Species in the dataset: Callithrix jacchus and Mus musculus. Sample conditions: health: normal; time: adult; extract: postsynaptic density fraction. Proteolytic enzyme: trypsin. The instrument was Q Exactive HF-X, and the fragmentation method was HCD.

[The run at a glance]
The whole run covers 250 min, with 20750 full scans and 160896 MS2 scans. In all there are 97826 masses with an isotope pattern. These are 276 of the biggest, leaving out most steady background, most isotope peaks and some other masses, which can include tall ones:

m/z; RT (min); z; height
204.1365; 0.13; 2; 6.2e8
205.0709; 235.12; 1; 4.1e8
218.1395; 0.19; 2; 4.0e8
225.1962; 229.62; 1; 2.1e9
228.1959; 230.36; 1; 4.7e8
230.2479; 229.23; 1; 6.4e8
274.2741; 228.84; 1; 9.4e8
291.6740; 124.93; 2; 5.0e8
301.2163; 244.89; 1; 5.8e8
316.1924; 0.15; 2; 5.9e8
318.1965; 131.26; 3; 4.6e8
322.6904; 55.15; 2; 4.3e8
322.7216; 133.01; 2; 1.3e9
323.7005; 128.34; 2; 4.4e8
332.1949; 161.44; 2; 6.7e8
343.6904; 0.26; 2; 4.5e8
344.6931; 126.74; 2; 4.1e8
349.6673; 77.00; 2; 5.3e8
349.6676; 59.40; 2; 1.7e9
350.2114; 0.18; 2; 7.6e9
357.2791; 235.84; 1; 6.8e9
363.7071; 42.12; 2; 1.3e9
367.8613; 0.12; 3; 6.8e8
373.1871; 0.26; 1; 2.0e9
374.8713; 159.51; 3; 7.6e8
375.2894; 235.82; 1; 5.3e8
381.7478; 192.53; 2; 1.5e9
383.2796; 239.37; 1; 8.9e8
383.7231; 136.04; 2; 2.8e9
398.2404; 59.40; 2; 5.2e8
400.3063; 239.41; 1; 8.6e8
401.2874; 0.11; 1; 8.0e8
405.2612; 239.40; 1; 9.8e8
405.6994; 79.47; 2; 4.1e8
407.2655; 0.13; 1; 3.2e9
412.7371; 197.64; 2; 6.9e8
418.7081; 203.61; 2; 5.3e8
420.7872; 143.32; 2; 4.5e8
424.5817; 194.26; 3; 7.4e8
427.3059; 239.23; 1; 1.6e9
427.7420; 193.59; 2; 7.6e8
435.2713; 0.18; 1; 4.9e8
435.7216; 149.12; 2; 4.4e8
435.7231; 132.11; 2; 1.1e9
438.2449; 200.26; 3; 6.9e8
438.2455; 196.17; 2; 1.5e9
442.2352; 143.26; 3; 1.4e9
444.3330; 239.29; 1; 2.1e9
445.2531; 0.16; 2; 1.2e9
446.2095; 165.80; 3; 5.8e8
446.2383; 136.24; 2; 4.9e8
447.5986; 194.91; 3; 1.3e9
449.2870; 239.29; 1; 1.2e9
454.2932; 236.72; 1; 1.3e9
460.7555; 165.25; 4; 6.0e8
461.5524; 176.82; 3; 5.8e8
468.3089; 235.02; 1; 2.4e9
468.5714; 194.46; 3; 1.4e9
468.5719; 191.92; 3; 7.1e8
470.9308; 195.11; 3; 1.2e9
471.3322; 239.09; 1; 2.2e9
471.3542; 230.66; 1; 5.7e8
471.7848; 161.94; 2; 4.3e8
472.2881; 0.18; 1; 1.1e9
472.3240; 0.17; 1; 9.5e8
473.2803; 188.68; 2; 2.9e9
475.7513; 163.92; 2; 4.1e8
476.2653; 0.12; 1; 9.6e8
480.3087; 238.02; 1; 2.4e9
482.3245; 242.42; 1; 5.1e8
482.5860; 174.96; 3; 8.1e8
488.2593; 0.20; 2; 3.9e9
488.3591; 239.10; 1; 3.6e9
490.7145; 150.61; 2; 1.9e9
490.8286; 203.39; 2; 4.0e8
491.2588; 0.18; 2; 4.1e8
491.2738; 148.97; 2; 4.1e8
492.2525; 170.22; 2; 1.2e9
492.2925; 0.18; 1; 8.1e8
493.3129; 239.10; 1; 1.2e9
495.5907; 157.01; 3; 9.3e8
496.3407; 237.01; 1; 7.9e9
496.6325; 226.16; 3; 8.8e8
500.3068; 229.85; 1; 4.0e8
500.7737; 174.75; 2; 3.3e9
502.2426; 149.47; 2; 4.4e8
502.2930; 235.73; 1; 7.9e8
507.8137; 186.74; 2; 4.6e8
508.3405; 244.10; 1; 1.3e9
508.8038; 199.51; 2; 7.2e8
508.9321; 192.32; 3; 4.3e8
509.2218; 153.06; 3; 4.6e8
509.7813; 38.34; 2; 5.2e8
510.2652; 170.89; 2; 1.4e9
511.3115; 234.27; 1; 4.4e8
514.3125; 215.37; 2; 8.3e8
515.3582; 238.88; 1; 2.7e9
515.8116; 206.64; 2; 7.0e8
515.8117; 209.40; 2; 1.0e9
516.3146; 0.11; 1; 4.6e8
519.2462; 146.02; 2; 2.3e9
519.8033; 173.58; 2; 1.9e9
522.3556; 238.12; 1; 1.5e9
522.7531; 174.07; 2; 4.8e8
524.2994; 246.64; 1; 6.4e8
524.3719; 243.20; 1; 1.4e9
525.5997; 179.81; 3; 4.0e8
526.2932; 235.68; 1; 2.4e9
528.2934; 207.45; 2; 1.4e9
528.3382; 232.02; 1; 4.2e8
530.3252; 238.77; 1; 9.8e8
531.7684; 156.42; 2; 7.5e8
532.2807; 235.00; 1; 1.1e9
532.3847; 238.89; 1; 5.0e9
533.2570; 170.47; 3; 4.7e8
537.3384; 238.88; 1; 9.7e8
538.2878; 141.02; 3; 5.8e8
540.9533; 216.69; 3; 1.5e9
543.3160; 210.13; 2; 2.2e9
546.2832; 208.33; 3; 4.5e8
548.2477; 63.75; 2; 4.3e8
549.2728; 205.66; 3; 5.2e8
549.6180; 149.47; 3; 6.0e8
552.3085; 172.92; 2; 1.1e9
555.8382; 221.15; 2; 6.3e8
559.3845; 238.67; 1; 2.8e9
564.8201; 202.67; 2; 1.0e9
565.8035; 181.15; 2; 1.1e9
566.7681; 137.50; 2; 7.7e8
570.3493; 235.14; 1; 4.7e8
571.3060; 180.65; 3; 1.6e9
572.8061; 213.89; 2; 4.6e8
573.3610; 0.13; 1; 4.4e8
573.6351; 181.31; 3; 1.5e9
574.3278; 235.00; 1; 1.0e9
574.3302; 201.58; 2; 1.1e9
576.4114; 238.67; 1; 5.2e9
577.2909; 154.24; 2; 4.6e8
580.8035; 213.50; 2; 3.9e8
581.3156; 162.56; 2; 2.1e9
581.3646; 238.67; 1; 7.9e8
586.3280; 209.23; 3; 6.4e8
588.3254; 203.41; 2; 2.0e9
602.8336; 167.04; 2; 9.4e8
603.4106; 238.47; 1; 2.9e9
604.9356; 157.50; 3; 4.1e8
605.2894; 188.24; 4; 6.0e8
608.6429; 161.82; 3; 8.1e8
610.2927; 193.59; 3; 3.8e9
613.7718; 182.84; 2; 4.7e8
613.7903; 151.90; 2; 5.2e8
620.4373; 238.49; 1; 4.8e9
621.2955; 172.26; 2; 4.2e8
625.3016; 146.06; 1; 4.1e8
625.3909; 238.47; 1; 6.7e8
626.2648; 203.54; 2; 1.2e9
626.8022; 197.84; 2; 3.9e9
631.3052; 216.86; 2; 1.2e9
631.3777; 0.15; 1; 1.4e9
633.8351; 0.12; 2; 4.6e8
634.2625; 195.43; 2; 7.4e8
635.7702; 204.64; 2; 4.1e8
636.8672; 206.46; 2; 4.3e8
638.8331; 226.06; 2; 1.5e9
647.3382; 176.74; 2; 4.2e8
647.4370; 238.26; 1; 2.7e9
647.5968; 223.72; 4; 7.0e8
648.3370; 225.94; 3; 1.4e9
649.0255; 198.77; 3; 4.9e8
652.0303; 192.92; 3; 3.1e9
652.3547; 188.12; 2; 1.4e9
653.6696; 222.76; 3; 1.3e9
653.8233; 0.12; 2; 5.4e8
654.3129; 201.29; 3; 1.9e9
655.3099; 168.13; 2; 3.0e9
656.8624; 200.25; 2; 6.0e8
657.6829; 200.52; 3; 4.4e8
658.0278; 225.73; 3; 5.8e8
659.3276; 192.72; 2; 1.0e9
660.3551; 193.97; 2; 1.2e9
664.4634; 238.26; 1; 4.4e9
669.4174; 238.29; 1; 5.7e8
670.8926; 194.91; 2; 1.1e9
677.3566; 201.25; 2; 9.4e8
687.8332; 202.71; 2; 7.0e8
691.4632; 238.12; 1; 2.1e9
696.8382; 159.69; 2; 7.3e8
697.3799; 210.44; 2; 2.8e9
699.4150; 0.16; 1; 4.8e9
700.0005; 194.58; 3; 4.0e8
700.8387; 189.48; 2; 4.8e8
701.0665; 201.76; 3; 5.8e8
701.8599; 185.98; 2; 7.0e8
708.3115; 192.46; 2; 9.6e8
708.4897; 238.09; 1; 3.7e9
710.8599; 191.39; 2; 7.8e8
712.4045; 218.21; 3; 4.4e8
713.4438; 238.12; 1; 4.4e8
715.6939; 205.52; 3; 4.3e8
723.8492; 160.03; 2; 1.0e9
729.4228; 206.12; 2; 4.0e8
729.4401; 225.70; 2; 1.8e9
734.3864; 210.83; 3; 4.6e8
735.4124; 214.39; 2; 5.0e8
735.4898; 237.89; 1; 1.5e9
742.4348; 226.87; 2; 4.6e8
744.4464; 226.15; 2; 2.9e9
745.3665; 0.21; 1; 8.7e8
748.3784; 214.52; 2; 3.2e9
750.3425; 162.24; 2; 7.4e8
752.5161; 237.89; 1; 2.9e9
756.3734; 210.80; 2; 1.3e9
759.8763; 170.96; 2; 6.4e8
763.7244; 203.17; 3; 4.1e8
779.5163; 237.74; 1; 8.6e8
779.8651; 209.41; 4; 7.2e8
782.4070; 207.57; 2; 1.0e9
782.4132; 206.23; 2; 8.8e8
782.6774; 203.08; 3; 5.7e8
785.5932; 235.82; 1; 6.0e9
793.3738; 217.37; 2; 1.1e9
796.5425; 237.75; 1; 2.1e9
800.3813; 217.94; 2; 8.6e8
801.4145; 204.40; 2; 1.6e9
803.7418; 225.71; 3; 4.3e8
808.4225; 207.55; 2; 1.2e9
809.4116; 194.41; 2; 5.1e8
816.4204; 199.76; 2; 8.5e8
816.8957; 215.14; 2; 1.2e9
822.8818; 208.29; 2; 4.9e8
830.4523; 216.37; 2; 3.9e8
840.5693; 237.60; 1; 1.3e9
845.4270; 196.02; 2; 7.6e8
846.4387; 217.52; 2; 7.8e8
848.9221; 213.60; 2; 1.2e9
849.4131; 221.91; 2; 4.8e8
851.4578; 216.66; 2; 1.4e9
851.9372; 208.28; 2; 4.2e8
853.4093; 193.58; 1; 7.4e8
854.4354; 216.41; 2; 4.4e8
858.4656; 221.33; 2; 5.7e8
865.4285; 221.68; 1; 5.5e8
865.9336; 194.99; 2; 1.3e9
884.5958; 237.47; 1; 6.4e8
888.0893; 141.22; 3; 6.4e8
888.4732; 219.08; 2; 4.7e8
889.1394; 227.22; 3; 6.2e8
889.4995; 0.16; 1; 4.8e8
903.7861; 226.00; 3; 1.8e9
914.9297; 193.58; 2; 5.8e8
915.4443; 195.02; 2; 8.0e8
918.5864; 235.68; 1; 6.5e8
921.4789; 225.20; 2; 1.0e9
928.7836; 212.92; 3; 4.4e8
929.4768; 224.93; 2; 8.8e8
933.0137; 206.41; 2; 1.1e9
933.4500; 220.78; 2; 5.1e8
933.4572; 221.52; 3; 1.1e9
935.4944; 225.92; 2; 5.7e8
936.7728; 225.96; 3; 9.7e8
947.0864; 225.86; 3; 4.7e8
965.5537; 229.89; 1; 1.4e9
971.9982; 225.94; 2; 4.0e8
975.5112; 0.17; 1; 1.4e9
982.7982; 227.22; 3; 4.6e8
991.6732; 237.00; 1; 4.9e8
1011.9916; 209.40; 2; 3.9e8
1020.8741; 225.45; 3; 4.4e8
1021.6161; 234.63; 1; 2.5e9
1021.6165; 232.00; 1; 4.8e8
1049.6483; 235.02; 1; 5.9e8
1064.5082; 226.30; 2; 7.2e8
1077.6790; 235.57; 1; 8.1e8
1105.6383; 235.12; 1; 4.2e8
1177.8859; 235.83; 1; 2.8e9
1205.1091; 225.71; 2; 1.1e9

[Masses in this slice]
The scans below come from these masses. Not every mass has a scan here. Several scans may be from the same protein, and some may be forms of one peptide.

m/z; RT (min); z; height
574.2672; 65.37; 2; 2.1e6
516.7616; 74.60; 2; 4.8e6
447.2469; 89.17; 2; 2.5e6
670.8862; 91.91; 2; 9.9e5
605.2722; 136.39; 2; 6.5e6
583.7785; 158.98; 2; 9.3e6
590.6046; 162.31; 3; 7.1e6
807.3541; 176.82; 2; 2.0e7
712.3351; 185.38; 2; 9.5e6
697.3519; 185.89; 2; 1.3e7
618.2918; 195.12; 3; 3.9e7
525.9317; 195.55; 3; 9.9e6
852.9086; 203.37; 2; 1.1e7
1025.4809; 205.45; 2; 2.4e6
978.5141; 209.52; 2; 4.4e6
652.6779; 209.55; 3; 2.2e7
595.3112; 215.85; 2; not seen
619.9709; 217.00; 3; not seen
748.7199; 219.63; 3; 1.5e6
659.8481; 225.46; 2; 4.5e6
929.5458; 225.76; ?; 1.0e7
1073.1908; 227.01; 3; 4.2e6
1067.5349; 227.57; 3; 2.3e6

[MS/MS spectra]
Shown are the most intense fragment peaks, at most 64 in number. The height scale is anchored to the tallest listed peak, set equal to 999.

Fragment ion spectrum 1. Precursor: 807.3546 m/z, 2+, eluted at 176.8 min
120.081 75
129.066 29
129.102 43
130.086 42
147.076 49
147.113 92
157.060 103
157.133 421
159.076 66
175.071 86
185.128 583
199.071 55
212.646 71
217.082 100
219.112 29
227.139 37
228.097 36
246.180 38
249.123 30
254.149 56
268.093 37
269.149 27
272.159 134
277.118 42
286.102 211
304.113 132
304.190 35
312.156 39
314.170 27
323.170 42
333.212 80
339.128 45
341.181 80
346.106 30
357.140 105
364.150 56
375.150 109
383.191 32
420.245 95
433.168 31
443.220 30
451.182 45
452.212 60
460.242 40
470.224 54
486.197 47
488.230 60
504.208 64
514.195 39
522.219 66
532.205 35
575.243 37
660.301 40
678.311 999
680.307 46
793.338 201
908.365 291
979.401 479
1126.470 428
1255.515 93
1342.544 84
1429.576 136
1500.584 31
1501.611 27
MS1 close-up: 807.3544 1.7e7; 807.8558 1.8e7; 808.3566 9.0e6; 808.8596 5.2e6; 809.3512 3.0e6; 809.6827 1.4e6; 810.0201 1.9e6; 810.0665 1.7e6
Match: IASSEFADDPC(+58.01)SSVK, 0.99
Protein: Catenin alpha-2 (CTNNA2, U3CHM8)
Peak identities:
147.11 y1
246.18 y2
333.21 y3
420.25 y4
678.31 y6
793.34 y7
908.37 y8
979.40 y9
1126.47 y10
1255.52 y11
1342.54 y12
1429.58 y13
185.13 b2
272.16 b3
488.23 b5
129.10 y1-H2O
130.09 y1-NH3
660.30 y6-H2O
254.15 b3-H2O
341.18 b4-H2O
470.22 b5-H2O
157.13 a2
460.24 a5
147.08 internal-SS-CO
157.06 internal-SS-H2O
159.08 internal-AS
175.07 internal-SS
199.07 internal-SE-H2O
217.08 internal-SE
219.11 internal-FA
249.12 internal-EF-CO
277.12 internal-EF
286.10 internal-SSE-H2O
304.11 internal-SSE
346.11 internal-PC(+58.01)S
364.15 internal-SEF
375.15 internal-ASSE
451.18 internal-SSEF
532.21 internal-PC(+58.01)SSV
120.08 F immonium

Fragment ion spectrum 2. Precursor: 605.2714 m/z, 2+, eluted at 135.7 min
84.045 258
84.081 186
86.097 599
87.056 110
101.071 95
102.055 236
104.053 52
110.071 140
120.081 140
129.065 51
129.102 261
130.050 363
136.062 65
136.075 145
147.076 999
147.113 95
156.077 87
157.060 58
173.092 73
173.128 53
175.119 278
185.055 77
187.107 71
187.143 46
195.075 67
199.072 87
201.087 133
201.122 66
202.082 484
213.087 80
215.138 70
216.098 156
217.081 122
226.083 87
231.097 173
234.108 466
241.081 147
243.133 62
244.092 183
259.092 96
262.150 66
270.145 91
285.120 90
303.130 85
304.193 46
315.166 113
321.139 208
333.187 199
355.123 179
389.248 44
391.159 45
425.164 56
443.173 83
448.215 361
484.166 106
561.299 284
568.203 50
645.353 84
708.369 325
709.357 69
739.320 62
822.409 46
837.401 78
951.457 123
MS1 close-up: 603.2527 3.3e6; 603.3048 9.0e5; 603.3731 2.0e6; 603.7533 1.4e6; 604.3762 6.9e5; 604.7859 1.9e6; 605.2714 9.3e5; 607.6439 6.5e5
Match: EENEFIDASR, 0.99
Protein: Catenin alpha-2 (CTNNA2, U3CHM8)
Peak identities:
175.12 y1
262.15 y2
333.19 y3
448.22 y4
561.30 y5
708.37 y6
837.40 y7
951.46 y8
259.09 b2
241.08 b2-H2O
355.12 b3-H2O
484.17 b4-H2O
102.06 a1
231.10 a2
391.16 internal-NEF
84.05 E-H2O immonium
86.10 L/I immonium
87.06 N immonium
120.08 F immonium

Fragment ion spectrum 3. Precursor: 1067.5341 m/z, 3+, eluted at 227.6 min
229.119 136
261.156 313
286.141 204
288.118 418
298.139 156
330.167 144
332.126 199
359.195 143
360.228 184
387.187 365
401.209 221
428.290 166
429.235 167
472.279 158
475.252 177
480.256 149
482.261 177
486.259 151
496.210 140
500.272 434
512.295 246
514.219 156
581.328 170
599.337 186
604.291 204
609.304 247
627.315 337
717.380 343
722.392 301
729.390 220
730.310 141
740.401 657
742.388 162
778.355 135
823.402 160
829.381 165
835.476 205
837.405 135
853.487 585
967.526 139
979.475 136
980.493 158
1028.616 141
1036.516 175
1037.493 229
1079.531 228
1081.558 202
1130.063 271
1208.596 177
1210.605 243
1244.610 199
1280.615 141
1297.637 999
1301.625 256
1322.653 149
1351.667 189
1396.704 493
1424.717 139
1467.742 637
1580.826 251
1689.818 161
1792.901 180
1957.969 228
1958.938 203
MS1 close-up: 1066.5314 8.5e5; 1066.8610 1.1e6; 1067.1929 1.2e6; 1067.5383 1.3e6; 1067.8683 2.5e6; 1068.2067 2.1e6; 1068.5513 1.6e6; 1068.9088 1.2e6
Match: VLTDAVDDITSIDDFLAVSENHILEDVNK, 0.99
Protein: a variant or close relative of Catenin alpha-2 (CTNNA2, U3CHM8)
Peak identities:
261.16 y2
360.23 y3
475.25 y4
604.29 y5
717.38 y6
359.20 y6 2+
967.53 y8
1081.56 y9
1210.61 y10
1297.64 y11
1396.70 y12
1467.74 y13
1580.83 y14
1957.97 y17
979.48 y17 2+
1079.53 y19 2+
1130.06 y20 2+
1301.63 y23 2+
429.24 b4
500.27 b5
599.34 b6
829.38 b8
1280.62 y11-NH3
482.26 b5-H2O
581.33 b6-H2O
472.28 a5
229.12 internal-DI
286.14 internal-DAV
288.12 internal-TDA
330.17 internal-LTD
387.19 internal-TDAV

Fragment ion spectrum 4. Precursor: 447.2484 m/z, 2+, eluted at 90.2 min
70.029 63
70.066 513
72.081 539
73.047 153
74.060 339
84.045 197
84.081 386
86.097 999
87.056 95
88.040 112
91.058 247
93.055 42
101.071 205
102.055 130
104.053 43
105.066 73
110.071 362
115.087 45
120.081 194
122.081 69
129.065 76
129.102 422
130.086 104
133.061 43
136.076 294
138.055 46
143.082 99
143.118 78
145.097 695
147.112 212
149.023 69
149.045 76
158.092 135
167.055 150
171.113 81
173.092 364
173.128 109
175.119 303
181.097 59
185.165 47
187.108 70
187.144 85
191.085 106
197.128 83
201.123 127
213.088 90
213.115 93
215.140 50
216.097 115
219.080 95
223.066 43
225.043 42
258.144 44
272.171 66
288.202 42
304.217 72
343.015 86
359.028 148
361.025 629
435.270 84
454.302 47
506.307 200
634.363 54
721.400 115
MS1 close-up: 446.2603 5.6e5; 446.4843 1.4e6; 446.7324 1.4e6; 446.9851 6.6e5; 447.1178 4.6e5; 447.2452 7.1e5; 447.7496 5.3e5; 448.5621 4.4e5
Match: TASQAFLR, 0.90
Protein: Catenin alpha-2 (CTNNA2, U3CHM8)
Peak identities:
175.12 y1
288.20 y2
435.27 y3
506.31 y4
634.36 y5
721.40 y6
173.09 b2
158.09 y1-NH3
74.06 a1
145.10 a2
84.05 Q-NH3 immonium
86.10 L/I immonium
101.07 Q immonium
120.08 F immonium

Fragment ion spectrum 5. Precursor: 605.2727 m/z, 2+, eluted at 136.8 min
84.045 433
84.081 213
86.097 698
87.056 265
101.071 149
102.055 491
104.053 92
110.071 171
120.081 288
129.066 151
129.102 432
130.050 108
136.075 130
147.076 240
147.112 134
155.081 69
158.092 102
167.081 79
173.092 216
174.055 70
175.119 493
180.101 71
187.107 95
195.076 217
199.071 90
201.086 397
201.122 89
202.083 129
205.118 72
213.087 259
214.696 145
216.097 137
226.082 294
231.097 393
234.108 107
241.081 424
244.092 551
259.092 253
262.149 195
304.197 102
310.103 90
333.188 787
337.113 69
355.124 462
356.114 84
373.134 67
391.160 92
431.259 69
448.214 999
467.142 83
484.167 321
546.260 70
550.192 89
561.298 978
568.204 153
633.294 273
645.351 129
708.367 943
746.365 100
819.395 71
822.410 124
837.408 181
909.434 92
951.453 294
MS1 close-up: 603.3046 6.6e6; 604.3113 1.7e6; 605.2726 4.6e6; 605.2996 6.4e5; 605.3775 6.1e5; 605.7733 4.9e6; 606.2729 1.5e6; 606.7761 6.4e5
The same precursor as scan 2. Shared peaks include scan 2's y1, y2, y3, y4, y5, y6, y7 and y8.
Match: EENEFIDASR, 0.99
Protein: Catenin alpha-2 (CTNNA2, U3CHM8)
Peak identities:
175.12 y1
262.15 y2
333.19 y3
448.21 y4
561.30 y5
708.37 y6
837.41 y7
951.45 y8
259.09 b2
373.13 b3
158.09 y1-NH3
819.40 y7-H2O
241.08 b2-H2O
355.12 b3-H2O
484.17 b4-H2O
102.06 a1
231.10 a2
216.10 internal-EN-CO
226.08 internal-EN-H2O
244.09 internal-EN
391.16 internal-NEF
84.05 E-H2O immonium
86.10 L/I immonium
87.06 N immonium
120.08 F immonium

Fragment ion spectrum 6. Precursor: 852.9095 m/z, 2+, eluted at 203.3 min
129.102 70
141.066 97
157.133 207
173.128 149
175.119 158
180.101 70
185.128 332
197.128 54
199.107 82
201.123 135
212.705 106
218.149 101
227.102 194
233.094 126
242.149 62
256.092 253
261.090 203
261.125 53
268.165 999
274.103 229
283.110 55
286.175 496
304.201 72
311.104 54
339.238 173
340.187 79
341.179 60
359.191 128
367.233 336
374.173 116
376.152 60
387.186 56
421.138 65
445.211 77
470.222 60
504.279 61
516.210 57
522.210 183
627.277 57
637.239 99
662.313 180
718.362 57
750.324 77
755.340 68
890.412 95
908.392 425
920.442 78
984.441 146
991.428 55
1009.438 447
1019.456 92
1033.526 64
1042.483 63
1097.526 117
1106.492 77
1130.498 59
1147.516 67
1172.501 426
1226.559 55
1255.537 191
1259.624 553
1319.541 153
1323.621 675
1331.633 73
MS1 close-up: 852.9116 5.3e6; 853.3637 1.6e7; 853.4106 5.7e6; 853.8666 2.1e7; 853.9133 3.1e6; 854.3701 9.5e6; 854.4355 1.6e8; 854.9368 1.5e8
Match: C(+58.01)VIALQEGDVDTLDR, 0.90
Protein: Catenin alpha-2 (CTNNA2, U3CHM8)
Peak identities:
175.12 y1
504.28 y4
718.36 y6
890.41 y8
1019.46 y9
1147.52 y10
1331.63 y12
261.09 b2
374.17 b3
445.21 b4
1130.50 y10-NH3
233.09 a2
Likely also present: GTDIM(+15.99)YTGTLDC(+58.01)WR (2+, m/z 853.37): b3 274.10, b4 387.19, y3 522.21, y4 637.24, y5 750.32, y7 908.39, y8 1009.44, y9 1172.50, y10 1319.54

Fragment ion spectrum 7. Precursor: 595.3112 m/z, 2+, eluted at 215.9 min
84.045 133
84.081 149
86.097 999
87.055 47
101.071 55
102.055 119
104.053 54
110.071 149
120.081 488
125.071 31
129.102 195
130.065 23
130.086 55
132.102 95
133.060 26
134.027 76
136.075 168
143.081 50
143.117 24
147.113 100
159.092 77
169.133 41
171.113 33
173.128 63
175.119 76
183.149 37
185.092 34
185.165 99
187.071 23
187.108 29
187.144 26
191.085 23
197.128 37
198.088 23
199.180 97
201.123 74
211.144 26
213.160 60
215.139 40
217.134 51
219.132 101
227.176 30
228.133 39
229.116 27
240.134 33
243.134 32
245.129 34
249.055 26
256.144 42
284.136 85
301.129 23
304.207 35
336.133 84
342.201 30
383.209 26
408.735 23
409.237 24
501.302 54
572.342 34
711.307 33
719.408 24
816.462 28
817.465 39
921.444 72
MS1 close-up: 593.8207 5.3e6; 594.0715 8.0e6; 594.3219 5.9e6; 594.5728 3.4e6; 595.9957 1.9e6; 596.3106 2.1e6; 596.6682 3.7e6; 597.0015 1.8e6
Match: unidentified

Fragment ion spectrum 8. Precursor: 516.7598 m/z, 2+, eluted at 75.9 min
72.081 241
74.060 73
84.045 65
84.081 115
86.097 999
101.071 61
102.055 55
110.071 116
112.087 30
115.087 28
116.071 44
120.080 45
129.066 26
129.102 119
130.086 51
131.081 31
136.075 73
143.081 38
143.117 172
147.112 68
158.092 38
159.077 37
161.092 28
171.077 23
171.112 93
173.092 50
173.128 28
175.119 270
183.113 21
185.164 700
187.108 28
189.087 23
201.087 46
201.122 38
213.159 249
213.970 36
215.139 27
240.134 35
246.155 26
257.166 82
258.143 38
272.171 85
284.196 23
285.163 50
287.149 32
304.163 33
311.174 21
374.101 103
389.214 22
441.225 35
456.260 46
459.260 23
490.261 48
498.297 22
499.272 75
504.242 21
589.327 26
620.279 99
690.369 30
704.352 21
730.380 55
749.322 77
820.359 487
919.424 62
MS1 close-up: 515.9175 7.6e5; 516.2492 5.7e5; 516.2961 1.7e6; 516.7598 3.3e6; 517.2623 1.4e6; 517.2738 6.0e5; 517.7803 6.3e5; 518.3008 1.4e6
Match: IVAEC(+58.01)NAVR, 0.99
Protein: Catenin alpha-2 (CTNNA2, U3CHM8) (or a close relative)
Peak identities:
175.12 y1
620.28 y5
749.32 y6
820.36 y7
919.42 y8
213.16 b2
284.20 b3
158.09 y1-NH3
185.16 a2
143.12 internal-VA-CO
171.11 internal-VA
173.09 internal-AE-CO
201.09 internal-AE
72.08 V immonium
84.05 E-H2O immonium
86.10 L/I immonium
102.06 E immonium
112.09 R-NH3 immonium

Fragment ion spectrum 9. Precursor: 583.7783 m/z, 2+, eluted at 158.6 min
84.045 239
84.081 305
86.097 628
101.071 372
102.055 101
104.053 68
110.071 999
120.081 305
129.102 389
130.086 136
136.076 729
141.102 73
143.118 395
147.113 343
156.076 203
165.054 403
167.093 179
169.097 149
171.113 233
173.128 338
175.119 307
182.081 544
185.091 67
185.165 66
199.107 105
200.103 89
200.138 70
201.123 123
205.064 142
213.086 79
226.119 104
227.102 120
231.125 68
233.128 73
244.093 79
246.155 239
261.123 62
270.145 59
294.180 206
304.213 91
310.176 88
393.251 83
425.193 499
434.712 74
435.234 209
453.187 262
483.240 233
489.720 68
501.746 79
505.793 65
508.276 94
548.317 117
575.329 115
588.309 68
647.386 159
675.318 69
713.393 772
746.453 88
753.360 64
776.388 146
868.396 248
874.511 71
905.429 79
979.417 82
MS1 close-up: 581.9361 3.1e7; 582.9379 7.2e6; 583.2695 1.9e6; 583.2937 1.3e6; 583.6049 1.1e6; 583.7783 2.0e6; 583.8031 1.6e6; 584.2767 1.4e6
Match: VAQDNMDVFK, 0.99
Protein: Catenin alpha-2 (CTNNA2, U3CHM8)
Peak identities:
147.11 y1
294.18 y2
393.25 y3
508.28 y4
753.36 y6
868.40 y7
171.11 b2
129.10 y1-H2O
130.09 y1-NH3
979.42 y8-NH3
489.72 y8-H2O 2+
143.12 a2
84.05 Q-NH3 immonium
84.08 K-NH3 immonium
101.07 Q immonium
104.05 M immonium
120.08 F immonium

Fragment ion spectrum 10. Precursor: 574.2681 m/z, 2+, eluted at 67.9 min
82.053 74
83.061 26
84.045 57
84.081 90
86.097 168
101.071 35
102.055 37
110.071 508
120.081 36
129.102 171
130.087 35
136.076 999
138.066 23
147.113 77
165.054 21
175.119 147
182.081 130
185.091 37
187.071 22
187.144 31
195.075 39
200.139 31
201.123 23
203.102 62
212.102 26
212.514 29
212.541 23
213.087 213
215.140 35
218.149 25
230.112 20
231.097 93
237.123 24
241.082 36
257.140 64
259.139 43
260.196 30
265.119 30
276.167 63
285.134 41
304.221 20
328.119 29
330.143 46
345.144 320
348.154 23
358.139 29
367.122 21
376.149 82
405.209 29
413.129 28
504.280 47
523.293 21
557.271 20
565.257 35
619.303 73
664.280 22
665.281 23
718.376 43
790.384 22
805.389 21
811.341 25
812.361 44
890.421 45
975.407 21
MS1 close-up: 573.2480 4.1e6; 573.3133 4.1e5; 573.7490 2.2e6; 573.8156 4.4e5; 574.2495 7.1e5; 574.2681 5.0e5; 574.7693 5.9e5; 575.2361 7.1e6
Relative to scan 6, the neutral mass is about 557.28 Da lighter. Shared peaks include scan 6's y1, y4, y6 and y8.
Match: QEGDVDTLDR, 0.85
Protein: Catenin alpha-2 (CTNNA2, U3CHM8)
Peak identities:
175.12 y1
504.28 y4
619.30 y5
718.38 y6
890.42 y8
241.08 b2-NH3
413.13 b4-NH3
101.07 a1
230.11 a2
565.26 precursor-H2O 2+
84.05 E-H2O immonium
86.10 L/I immonium
102.06 E immonium

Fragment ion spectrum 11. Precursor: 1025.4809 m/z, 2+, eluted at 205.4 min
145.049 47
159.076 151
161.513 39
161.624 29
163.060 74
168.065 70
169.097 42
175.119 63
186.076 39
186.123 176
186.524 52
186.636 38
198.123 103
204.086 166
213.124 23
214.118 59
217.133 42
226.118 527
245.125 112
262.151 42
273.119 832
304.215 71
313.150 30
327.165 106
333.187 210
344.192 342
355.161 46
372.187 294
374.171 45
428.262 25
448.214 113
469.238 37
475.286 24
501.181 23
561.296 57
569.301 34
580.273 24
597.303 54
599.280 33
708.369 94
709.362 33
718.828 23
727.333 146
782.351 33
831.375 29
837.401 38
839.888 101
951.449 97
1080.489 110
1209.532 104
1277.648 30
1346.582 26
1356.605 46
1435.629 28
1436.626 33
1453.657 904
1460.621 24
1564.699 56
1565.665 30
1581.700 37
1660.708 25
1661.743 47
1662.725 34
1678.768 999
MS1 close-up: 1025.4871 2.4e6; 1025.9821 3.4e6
Compared with scan 5, this peptide measures about 840.42 Da heavier. Recurring here: scan 5's y1, y2, y3, y4, y5, y6, y7 and y8.
Match: SANVPQPFEENEFIDASR, 0.99
Protein: Catenin alpha-2 (CTNNA2, U3CHM8)
Peak identities:
175.12 y1
262.15 y2
333.19 y3
448.21 y4
561.30 y5
708.37 y6
837.40 y7
951.45 y8
1080.49 y9
1209.53 y10
1356.61 y11
1453.66 y12
727.33 y12 2+
1678.77 y14
839.89 y14 2+
159.08 b2
273.12 b3
372.19 b4
469.24 b5
597.30 b6
1436.63 y12-NH3
1564.70 y13-NH3
782.35 y13-H2O 2+
1661.74 y14-NH3
831.38 y14-NH3 2+
355.16 b4-NH3
580.27 b6-NH3
245.13 a3
344.19 a4
569.30 a6
186.12 internal-NV-CO
198.12 internal-PQ-CO
214.12 internal-NV
226.12 internal-PQ
374.17 internal-PFE
599.28 internal-PQPFE

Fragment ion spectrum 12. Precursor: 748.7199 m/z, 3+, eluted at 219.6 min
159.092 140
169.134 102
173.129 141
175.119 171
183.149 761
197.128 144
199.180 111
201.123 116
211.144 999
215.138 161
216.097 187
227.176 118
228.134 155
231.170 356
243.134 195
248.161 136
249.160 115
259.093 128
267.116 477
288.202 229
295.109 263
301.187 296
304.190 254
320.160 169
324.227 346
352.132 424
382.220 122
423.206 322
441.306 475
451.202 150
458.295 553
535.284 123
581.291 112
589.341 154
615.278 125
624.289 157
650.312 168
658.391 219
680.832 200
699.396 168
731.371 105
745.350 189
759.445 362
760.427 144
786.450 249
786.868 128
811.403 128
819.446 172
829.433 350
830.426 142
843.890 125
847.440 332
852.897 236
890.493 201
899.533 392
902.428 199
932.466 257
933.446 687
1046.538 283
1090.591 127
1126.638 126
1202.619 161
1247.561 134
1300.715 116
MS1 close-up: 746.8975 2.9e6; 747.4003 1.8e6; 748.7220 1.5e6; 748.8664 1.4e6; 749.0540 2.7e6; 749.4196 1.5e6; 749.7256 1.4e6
Match: KAVM(+15.99)DHISDSFLETNVPLLV, 0.80
Protein: Catenin alpha-2 (CTNNA2, U3CHM8), if the peptide is right
Peak identities:
231.17 y2
441.31 y4
811.40 b7
1247.56 b11
624.29 b11 2+
680.83 b12 2+
745.35 b13 2+
852.90 b15 2+
902.43 b16 2+
1126.64 y10-H2O
615.28 b11-H2O 2+
786.87 b14-H2O 2+
843.89 b15-H2O 2+

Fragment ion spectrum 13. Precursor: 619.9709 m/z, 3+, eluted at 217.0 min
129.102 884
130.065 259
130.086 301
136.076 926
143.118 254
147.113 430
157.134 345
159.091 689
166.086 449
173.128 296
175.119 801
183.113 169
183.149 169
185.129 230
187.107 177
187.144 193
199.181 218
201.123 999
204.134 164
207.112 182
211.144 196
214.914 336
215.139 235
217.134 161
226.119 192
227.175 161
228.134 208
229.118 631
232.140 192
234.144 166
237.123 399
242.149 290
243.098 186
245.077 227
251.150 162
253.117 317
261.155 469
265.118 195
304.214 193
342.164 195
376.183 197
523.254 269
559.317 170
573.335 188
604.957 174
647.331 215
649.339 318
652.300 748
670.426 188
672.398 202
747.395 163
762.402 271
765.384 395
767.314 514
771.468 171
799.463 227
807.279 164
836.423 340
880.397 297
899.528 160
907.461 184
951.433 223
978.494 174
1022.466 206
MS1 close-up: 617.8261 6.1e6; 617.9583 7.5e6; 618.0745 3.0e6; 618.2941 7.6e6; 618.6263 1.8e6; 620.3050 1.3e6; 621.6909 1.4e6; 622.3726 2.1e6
Match: GHTGIGELAAALN(+0.98)EFDNK, 0.65
Protein: Catenin alpha-2 (CTNNA2, U3CHM8), if the peptide is right
Peak identities:
147.11 y1
261.16 y2
376.18 y3
767.31 y6
880.40 y7
951.43 y8
1022.47 y9
523.25 b6
652.30 b7
765.38 b8
836.42 b9
907.46 b10
978.49 b11
129.10 y1-H2O
130.09 y1-NH3
228.13 internal-GIG

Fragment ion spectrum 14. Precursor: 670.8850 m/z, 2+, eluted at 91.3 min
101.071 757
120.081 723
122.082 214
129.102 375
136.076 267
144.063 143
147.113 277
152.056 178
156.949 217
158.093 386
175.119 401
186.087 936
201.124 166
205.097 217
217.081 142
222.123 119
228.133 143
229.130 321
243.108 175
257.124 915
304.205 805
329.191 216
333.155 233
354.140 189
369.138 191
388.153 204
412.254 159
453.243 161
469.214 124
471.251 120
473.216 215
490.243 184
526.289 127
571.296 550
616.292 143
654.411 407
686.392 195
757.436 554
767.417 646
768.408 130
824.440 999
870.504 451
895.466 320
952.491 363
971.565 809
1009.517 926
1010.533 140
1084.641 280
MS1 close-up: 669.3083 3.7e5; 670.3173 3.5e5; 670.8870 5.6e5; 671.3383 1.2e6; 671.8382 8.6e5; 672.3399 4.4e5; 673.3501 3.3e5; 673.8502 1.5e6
Match: NAALTLAARPQSK, 0.99
Protein: Catenin alpha-2 (CTNNA2, U3CHM8)
Peak identities:
147.11 y1
686.39 y6
757.44 y7
870.50 y8
971.57 y9
1084.64 y10
186.09 b2
257.12 b3
471.25 b5
129.10 y1-H2O
453.24 b5-H2O
158.09 a2
229.13 a3
101.07 Q immonium

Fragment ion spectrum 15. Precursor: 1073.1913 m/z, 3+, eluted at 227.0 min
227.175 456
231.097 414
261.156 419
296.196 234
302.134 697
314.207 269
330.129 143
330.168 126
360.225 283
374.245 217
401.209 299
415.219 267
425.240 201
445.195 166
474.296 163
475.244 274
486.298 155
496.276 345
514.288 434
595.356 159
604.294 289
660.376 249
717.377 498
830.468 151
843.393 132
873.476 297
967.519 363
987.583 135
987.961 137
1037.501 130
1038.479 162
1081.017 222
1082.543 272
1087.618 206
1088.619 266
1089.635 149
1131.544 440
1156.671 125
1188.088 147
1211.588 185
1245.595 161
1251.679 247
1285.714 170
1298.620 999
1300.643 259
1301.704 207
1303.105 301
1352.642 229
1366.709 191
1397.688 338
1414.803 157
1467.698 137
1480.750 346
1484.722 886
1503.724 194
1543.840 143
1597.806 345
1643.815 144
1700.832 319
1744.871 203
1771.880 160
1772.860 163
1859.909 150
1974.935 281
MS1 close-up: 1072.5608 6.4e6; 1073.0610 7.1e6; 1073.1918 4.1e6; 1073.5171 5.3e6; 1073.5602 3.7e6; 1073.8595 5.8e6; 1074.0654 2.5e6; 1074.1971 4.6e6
Match: VLTEAVDDITSVDDFLSVSEN(+0.98)HILEDVNK, 0.99
Protein: Catenin alpha-2 (CTNNA2, U3CHM8)
Peak identities:
261.16 y2
360.23 y3
604.29 y5
717.38 y6
830.47 y7
967.52 y8
1082.54 y9
1211.59 y10
1298.62 y11
1397.69 y12
1484.72 y13
1597.81 y14
1744.87 y15
1859.91 y16
1974.94 y17
987.96 y17 2+
1037.50 y18 2+
1081.02 y19 2+
1131.54 y20 2+
1188.09 y21 2+
1245.60 y22 2+
1303.11 y23 2+
1352.64 y24 2+
314.21 b3
514.29 b5
1467.70 y13-NH3
296.20 b3-H2O
425.24 b4-H2O
496.28 b5-H2O
227.18 internal-IL
231.10 internal-TE
302.13 internal-TEA
330.13 internal-VDD
330.17 internal-DIT
415.22 internal-LTEA
445.20 internal-DDIT

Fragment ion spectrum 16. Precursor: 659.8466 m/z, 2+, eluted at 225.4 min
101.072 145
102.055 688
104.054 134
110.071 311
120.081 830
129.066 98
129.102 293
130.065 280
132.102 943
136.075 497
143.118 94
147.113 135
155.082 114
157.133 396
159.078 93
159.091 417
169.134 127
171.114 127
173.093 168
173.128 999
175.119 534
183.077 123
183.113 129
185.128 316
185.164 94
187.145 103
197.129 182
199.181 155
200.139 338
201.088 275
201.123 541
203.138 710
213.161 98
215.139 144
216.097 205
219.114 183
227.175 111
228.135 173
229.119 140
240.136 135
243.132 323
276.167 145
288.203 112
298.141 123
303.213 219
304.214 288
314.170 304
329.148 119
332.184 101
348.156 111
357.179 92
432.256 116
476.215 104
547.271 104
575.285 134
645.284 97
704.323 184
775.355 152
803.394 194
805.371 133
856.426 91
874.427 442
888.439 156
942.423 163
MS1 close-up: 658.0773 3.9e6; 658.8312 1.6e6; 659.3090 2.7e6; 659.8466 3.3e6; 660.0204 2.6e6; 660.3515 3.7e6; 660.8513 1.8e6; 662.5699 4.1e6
Match: FAEQVEVAIEAL, 0.99
Protein: Catenin alpha-2 (CTNNA2, U3CHM8)
Peak identities:
132.10 y1
203.14 y2
332.18 y3
219.11 b2
348.16 b3
476.22 b4
575.29 b5
704.32 b6
803.39 b7
874.43 b8
185.13 y2-H2O
314.17 y3-H2O
856.43 b8-H2O
329.15 internal-AEQ
357.18 internal-EQV
101.07 Q immonium
102.06 E immonium
120.08 F immonium

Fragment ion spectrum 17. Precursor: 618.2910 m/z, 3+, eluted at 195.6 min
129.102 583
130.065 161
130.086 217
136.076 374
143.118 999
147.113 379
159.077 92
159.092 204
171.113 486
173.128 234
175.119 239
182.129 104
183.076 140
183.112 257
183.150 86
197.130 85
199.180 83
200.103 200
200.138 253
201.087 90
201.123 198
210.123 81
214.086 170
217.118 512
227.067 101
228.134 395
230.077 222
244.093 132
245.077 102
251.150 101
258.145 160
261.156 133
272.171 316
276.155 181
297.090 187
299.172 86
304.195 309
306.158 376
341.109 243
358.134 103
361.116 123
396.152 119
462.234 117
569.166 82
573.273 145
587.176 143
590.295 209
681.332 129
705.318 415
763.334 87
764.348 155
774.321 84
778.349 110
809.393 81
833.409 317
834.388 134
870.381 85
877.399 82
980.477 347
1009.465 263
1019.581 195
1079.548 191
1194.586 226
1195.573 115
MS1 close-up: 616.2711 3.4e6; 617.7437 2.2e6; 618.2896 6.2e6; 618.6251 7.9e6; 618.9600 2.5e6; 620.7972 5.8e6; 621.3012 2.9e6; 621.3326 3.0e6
Compared with scan 9, this peptide measures about 686.31 Da heavier. Recurring here: scan 9's b2 and y1. Moved by the same mass: that scan's y2 to 980.48 (y7 here), y3 to 1079.55 (y8 here), y4 to 1194.59 (y9 here).
Match: VAQDNMDVFKDQWEK, 0.99
Protein: Catenin alpha-2 (CTNNA2, U3CHM8)
Peak identities:
147.11 y1
276.16 y2
462.23 y3
590.30 y4
705.32 y5
833.41 y6
980.48 y7
1079.55 y8
1194.59 y9
877.40 y14 2+
171.11 b2
299.17 b3
774.32 b7
129.10 y1-H2O
130.09 y1-NH3
258.15 y2-H2O
573.27 y4-NH3
143.12 a2
358.13 internal-QDN
361.12 internal-DNM
159.09 W immonium

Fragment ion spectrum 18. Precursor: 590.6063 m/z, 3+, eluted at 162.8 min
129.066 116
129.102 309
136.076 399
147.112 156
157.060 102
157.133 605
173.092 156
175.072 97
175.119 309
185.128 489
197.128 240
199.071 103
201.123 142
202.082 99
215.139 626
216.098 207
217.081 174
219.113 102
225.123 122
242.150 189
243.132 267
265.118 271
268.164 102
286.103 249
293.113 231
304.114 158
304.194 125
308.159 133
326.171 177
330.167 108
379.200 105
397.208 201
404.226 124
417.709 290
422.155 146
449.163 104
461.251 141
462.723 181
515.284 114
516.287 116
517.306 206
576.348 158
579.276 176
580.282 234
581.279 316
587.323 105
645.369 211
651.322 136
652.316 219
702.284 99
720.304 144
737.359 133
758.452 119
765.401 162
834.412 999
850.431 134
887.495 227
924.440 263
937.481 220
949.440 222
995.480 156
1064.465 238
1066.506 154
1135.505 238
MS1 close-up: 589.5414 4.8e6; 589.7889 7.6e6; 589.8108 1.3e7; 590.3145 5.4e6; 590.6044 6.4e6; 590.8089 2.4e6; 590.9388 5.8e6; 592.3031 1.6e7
Against scan 1, the neutral mass is about 156.10 Da heavier. Shared peaks include scan 1's b2. Moved by the same mass: that scan's y4 to 576.35 (y5 here), y6 to 834.41 (y7 here), y7 to 949.44 (y8 here), y8 to 1064.47 (y9 here), y9 to 1135.51 (y10 here).
Match: IASSEFADDPC(+58.01)SSVKR, 0.99
Protein: Catenin alpha-2 (CTNNA2, U3CHM8)
Peak identities:
175.12 y1
576.35 y5
737.36 y6
834.41 y7
417.71 y7 2+
949.44 y8
1064.47 y9
1135.51 y10
185.13 b2
157.13 a2
286.10 internal-SSE-H2O
304.11 internal-SSE
449.16 internal-FADD

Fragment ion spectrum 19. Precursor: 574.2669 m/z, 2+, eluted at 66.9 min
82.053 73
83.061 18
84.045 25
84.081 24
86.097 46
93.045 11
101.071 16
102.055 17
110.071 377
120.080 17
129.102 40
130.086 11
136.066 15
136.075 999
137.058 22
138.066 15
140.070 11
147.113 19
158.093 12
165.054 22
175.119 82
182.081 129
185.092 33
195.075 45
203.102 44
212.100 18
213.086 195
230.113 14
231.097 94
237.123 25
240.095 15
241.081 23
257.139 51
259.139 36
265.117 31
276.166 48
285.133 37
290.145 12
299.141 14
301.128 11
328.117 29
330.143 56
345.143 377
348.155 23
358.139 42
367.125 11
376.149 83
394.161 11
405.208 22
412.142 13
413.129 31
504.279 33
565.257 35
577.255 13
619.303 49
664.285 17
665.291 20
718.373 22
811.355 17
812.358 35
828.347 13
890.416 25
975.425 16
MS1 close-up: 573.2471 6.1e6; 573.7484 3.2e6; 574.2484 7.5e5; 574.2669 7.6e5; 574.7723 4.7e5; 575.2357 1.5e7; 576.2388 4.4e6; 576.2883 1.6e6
The same precursor as scan 10. Shared peaks include that scan's y1, y4, y5, y6 and y8.
Match: QEGDVDTLDR, 0.90
Protein: Catenin alpha-2 (CTNNA2, U3CHM8)
Peak identities:
175.12 y1
290.15 y2
504.28 y4
619.30 y5
718.37 y6
890.42 y8
158.09 y1-NH3
240.10 b2-H2O
241.08 b2-NH3
412.14 b4-H2O
413.13 b4-NH3
101.07 a1
230.11 a2
565.26 precursor-H2O 2+
84.05 E-H2O immonium
86.10 L/I immonium
102.06 E immonium

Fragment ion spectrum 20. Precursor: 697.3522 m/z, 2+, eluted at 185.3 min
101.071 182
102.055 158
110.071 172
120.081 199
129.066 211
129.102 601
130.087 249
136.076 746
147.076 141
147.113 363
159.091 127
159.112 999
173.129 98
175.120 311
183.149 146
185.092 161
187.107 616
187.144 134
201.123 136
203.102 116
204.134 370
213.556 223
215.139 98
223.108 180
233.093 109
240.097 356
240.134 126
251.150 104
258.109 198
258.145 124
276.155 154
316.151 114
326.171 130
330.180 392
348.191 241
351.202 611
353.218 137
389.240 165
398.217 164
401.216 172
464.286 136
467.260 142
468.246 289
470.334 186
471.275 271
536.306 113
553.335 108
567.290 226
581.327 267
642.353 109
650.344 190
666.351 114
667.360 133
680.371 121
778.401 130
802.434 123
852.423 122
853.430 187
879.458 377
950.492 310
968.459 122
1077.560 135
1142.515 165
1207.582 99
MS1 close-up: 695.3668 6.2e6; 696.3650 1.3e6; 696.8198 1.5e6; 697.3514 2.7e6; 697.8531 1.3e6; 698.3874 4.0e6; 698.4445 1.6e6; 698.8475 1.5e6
Match: SVEQATQNFLEK, 0.99
Protein: Catenin alpha-2 (CTNNA2, U3CHM8)
Peak identities:
147.11 y1
276.16 y2
389.24 y3
536.31 y4
650.34 y5
778.40 y6
879.46 y7
950.49 y8
1207.58 y10
187.11 b2
316.15 b3
129.10 y1-H2O
130.09 y1-NH3
258.15 y2-H2O
159.11 a2
101.07 Q immonium
102.06 E immonium
120.08 F immonium

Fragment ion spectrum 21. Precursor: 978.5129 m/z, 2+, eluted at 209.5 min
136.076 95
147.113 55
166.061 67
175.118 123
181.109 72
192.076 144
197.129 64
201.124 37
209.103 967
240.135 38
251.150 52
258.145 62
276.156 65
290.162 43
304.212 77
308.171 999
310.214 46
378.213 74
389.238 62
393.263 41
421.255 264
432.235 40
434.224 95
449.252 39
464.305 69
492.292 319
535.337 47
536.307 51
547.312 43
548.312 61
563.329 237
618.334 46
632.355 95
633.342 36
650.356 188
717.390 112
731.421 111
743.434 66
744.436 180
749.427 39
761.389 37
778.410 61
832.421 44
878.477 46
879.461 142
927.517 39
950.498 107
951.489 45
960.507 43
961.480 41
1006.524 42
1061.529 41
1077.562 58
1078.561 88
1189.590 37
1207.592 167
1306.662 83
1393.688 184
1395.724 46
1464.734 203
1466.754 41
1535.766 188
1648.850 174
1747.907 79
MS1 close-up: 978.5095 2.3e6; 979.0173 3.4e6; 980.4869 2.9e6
Compared with scan 20, the neutral mass is about 562.32 Da heavier. Recurring here: scan 20's y1, y2, y3, y4, y6, y7, y8 and y10. Shifted by that mass: that scan's b2 to 749.43 (b8 here), b3 to 878.48 (b9 here).
Match: AHVLAASVEQATQNFLEK, 0.99
Protein: Catenin alpha-2 (CTNNA2, U3CHM8)
Peak identities:
147.11 y1
276.16 y2
389.24 y3
536.31 y4
778.41 y6
879.46 y7
950.50 y8
1078.56 y9
1207.59 y10
1393.69 y12
1464.73 y13
1535.77 y14
1648.85 y15
1747.91 y16
209.10 b2
308.17 b3
421.26 b4
492.29 b5
563.33 b6
650.36 b7
749.43 b8
878.48 b9
1006.52 b10
1077.56 b11
1306.66 b13
258.15 y2-H2O
761.39 y6-NH3
1061.53 y9-NH3
1189.59 y10-H2O
290.16 b3-H2O
632.36 b7-H2O
731.42 b8-H2O
832.42 b16-NH3 2+
181.11 a2
393.26 a4
535.34 a6

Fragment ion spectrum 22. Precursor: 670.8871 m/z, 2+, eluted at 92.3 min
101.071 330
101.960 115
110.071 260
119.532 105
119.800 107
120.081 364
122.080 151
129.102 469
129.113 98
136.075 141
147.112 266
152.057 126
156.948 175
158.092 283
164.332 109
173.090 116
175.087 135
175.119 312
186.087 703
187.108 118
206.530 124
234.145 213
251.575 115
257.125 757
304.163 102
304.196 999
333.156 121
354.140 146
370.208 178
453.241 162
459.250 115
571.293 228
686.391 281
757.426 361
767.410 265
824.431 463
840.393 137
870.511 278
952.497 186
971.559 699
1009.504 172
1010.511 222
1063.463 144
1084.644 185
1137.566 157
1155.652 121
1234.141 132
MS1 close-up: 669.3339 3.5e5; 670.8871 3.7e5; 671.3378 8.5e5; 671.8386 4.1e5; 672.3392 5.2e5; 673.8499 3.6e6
Same precursor as scan 14. The peaks in common include that scan's b2, b3, y1, y6, y7, y8, y9 and y10.
Match: NAALTLAARPQSK, 0.99
Protein: Catenin alpha-2 (CTNNA2, U3CHM8)
Peak identities:
147.11 y1
234.15 y2
459.25 y4
686.39 y6
757.43 y7
870.51 y8
971.56 y9
1084.64 y10
186.09 b2
257.13 b3
370.21 b4
129.10 y1-H2O
453.24 b5-H2O
158.09 a2
101.07 Q immonium
129.11 R immonium

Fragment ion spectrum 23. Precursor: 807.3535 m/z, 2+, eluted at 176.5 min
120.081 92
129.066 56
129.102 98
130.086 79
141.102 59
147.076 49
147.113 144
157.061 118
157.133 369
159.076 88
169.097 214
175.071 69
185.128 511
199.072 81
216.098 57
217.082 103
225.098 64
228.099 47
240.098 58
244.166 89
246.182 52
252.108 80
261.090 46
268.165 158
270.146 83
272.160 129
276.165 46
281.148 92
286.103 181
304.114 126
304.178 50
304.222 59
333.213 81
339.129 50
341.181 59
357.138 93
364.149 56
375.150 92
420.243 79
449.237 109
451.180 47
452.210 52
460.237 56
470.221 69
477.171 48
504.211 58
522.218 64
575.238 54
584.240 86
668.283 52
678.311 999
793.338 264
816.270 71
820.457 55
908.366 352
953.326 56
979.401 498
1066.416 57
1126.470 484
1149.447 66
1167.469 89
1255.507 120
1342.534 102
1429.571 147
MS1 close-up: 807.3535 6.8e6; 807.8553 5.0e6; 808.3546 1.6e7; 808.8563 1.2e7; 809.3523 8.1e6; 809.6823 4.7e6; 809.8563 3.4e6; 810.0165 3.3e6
Same precursor as scan 1 and at about the same time. Recurring here: that scan's y6, y7, y8, y9, y10, y11, y12 and y13.
Match: IASSEFADDPC(+58.01)SSVK, 0.99
Protein: Catenin alpha-2 (CTNNA2, U3CHM8)
Peak identities:
147.11 y1
246.18 y2
333.21 y3
420.24 y4
678.31 y6
793.34 y7
908.37 y8
979.40 y9
1126.47 y10
1255.51 y11
1342.53 y12
1429.57 y13
185.13 b2
272.16 b3
129.10 y1-H2O
130.09 y1-NH3
341.18 b4-H2O
470.22 b5-H2O
157.13 a2
244.17 a3
147.08 internal-SS-CO
157.06 internal-SS-H2O
159.08 internal-AS
175.07 internal-SS
199.07 internal-SE-H2O
217.08 internal-SE
286.10 internal-SSE-H2O
304.11 internal-SSE
364.15 internal-SEF
375.15 internal-ASSE
451.18 internal-SSEF
120.08 F immonium

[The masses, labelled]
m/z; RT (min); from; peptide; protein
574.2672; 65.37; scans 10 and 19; QEGDVDTLDR; CTNNA2
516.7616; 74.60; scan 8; IVAEC(+58.01)NAVR; CTNNA2 (or a close relative)
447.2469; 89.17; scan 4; TASQAFLR; CTNNA2
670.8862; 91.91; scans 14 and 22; NAALTLAARPQSK; CTNNA2
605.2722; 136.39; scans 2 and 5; EENEFIDASR; CTNNA2
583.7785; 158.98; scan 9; VAQDNMDVFK; CTNNA2
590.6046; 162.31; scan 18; IASSEFADDPC(+58.01)SSVKR; CTNNA2
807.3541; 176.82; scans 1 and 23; IASSEFADDPC(+58.01)SSVK; CTNNA2
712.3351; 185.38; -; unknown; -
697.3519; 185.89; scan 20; SVEQATQNFLEK; CTNNA2
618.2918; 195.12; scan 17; VAQDNMDVFKDQWEK; CTNNA2
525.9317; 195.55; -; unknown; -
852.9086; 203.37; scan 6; C(+58.01)VIALQEGDVDTLDR; CTNNA2
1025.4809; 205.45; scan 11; SANVPQPFEENEFIDASR; CTNNA2
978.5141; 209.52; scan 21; AHVLAASVEQATQNFLEK; CTNNA2
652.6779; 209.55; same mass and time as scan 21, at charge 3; AHVLAASVEQATQNFLEK; CTNNA2
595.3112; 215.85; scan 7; unknown; -
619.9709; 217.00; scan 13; GHTGIGELAAALN(+0.98)EFDNK (uncertain); CTNNA2, if the peptide is right
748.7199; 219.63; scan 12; KAVM(+15.99)DHISDSFLETNVPLLV (uncertain); CTNNA2, if the peptide is right
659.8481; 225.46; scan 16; FAEQVEVAIEAL; CTNNA2
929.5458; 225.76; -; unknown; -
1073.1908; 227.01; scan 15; VLTEAVDDITSVDDFLSVSEN(+0.98)HILEDVNK; CTNNA2
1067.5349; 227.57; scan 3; VLTDAVDDITSIDDFLAVSENHILEDVNK; a variant or close relative of CTNNA2

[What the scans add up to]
- Scans 1, 2, 3, 4, 5, 6, 8, 9, 10, 11, 14, 15, 16, 17, 18, 19, 20, 21, 22 and 23: 16 peptides of Catenin alpha-2 (CTNNA2, U3CHM8) or of its close relatives. Scans 12 and 13 may belong here too.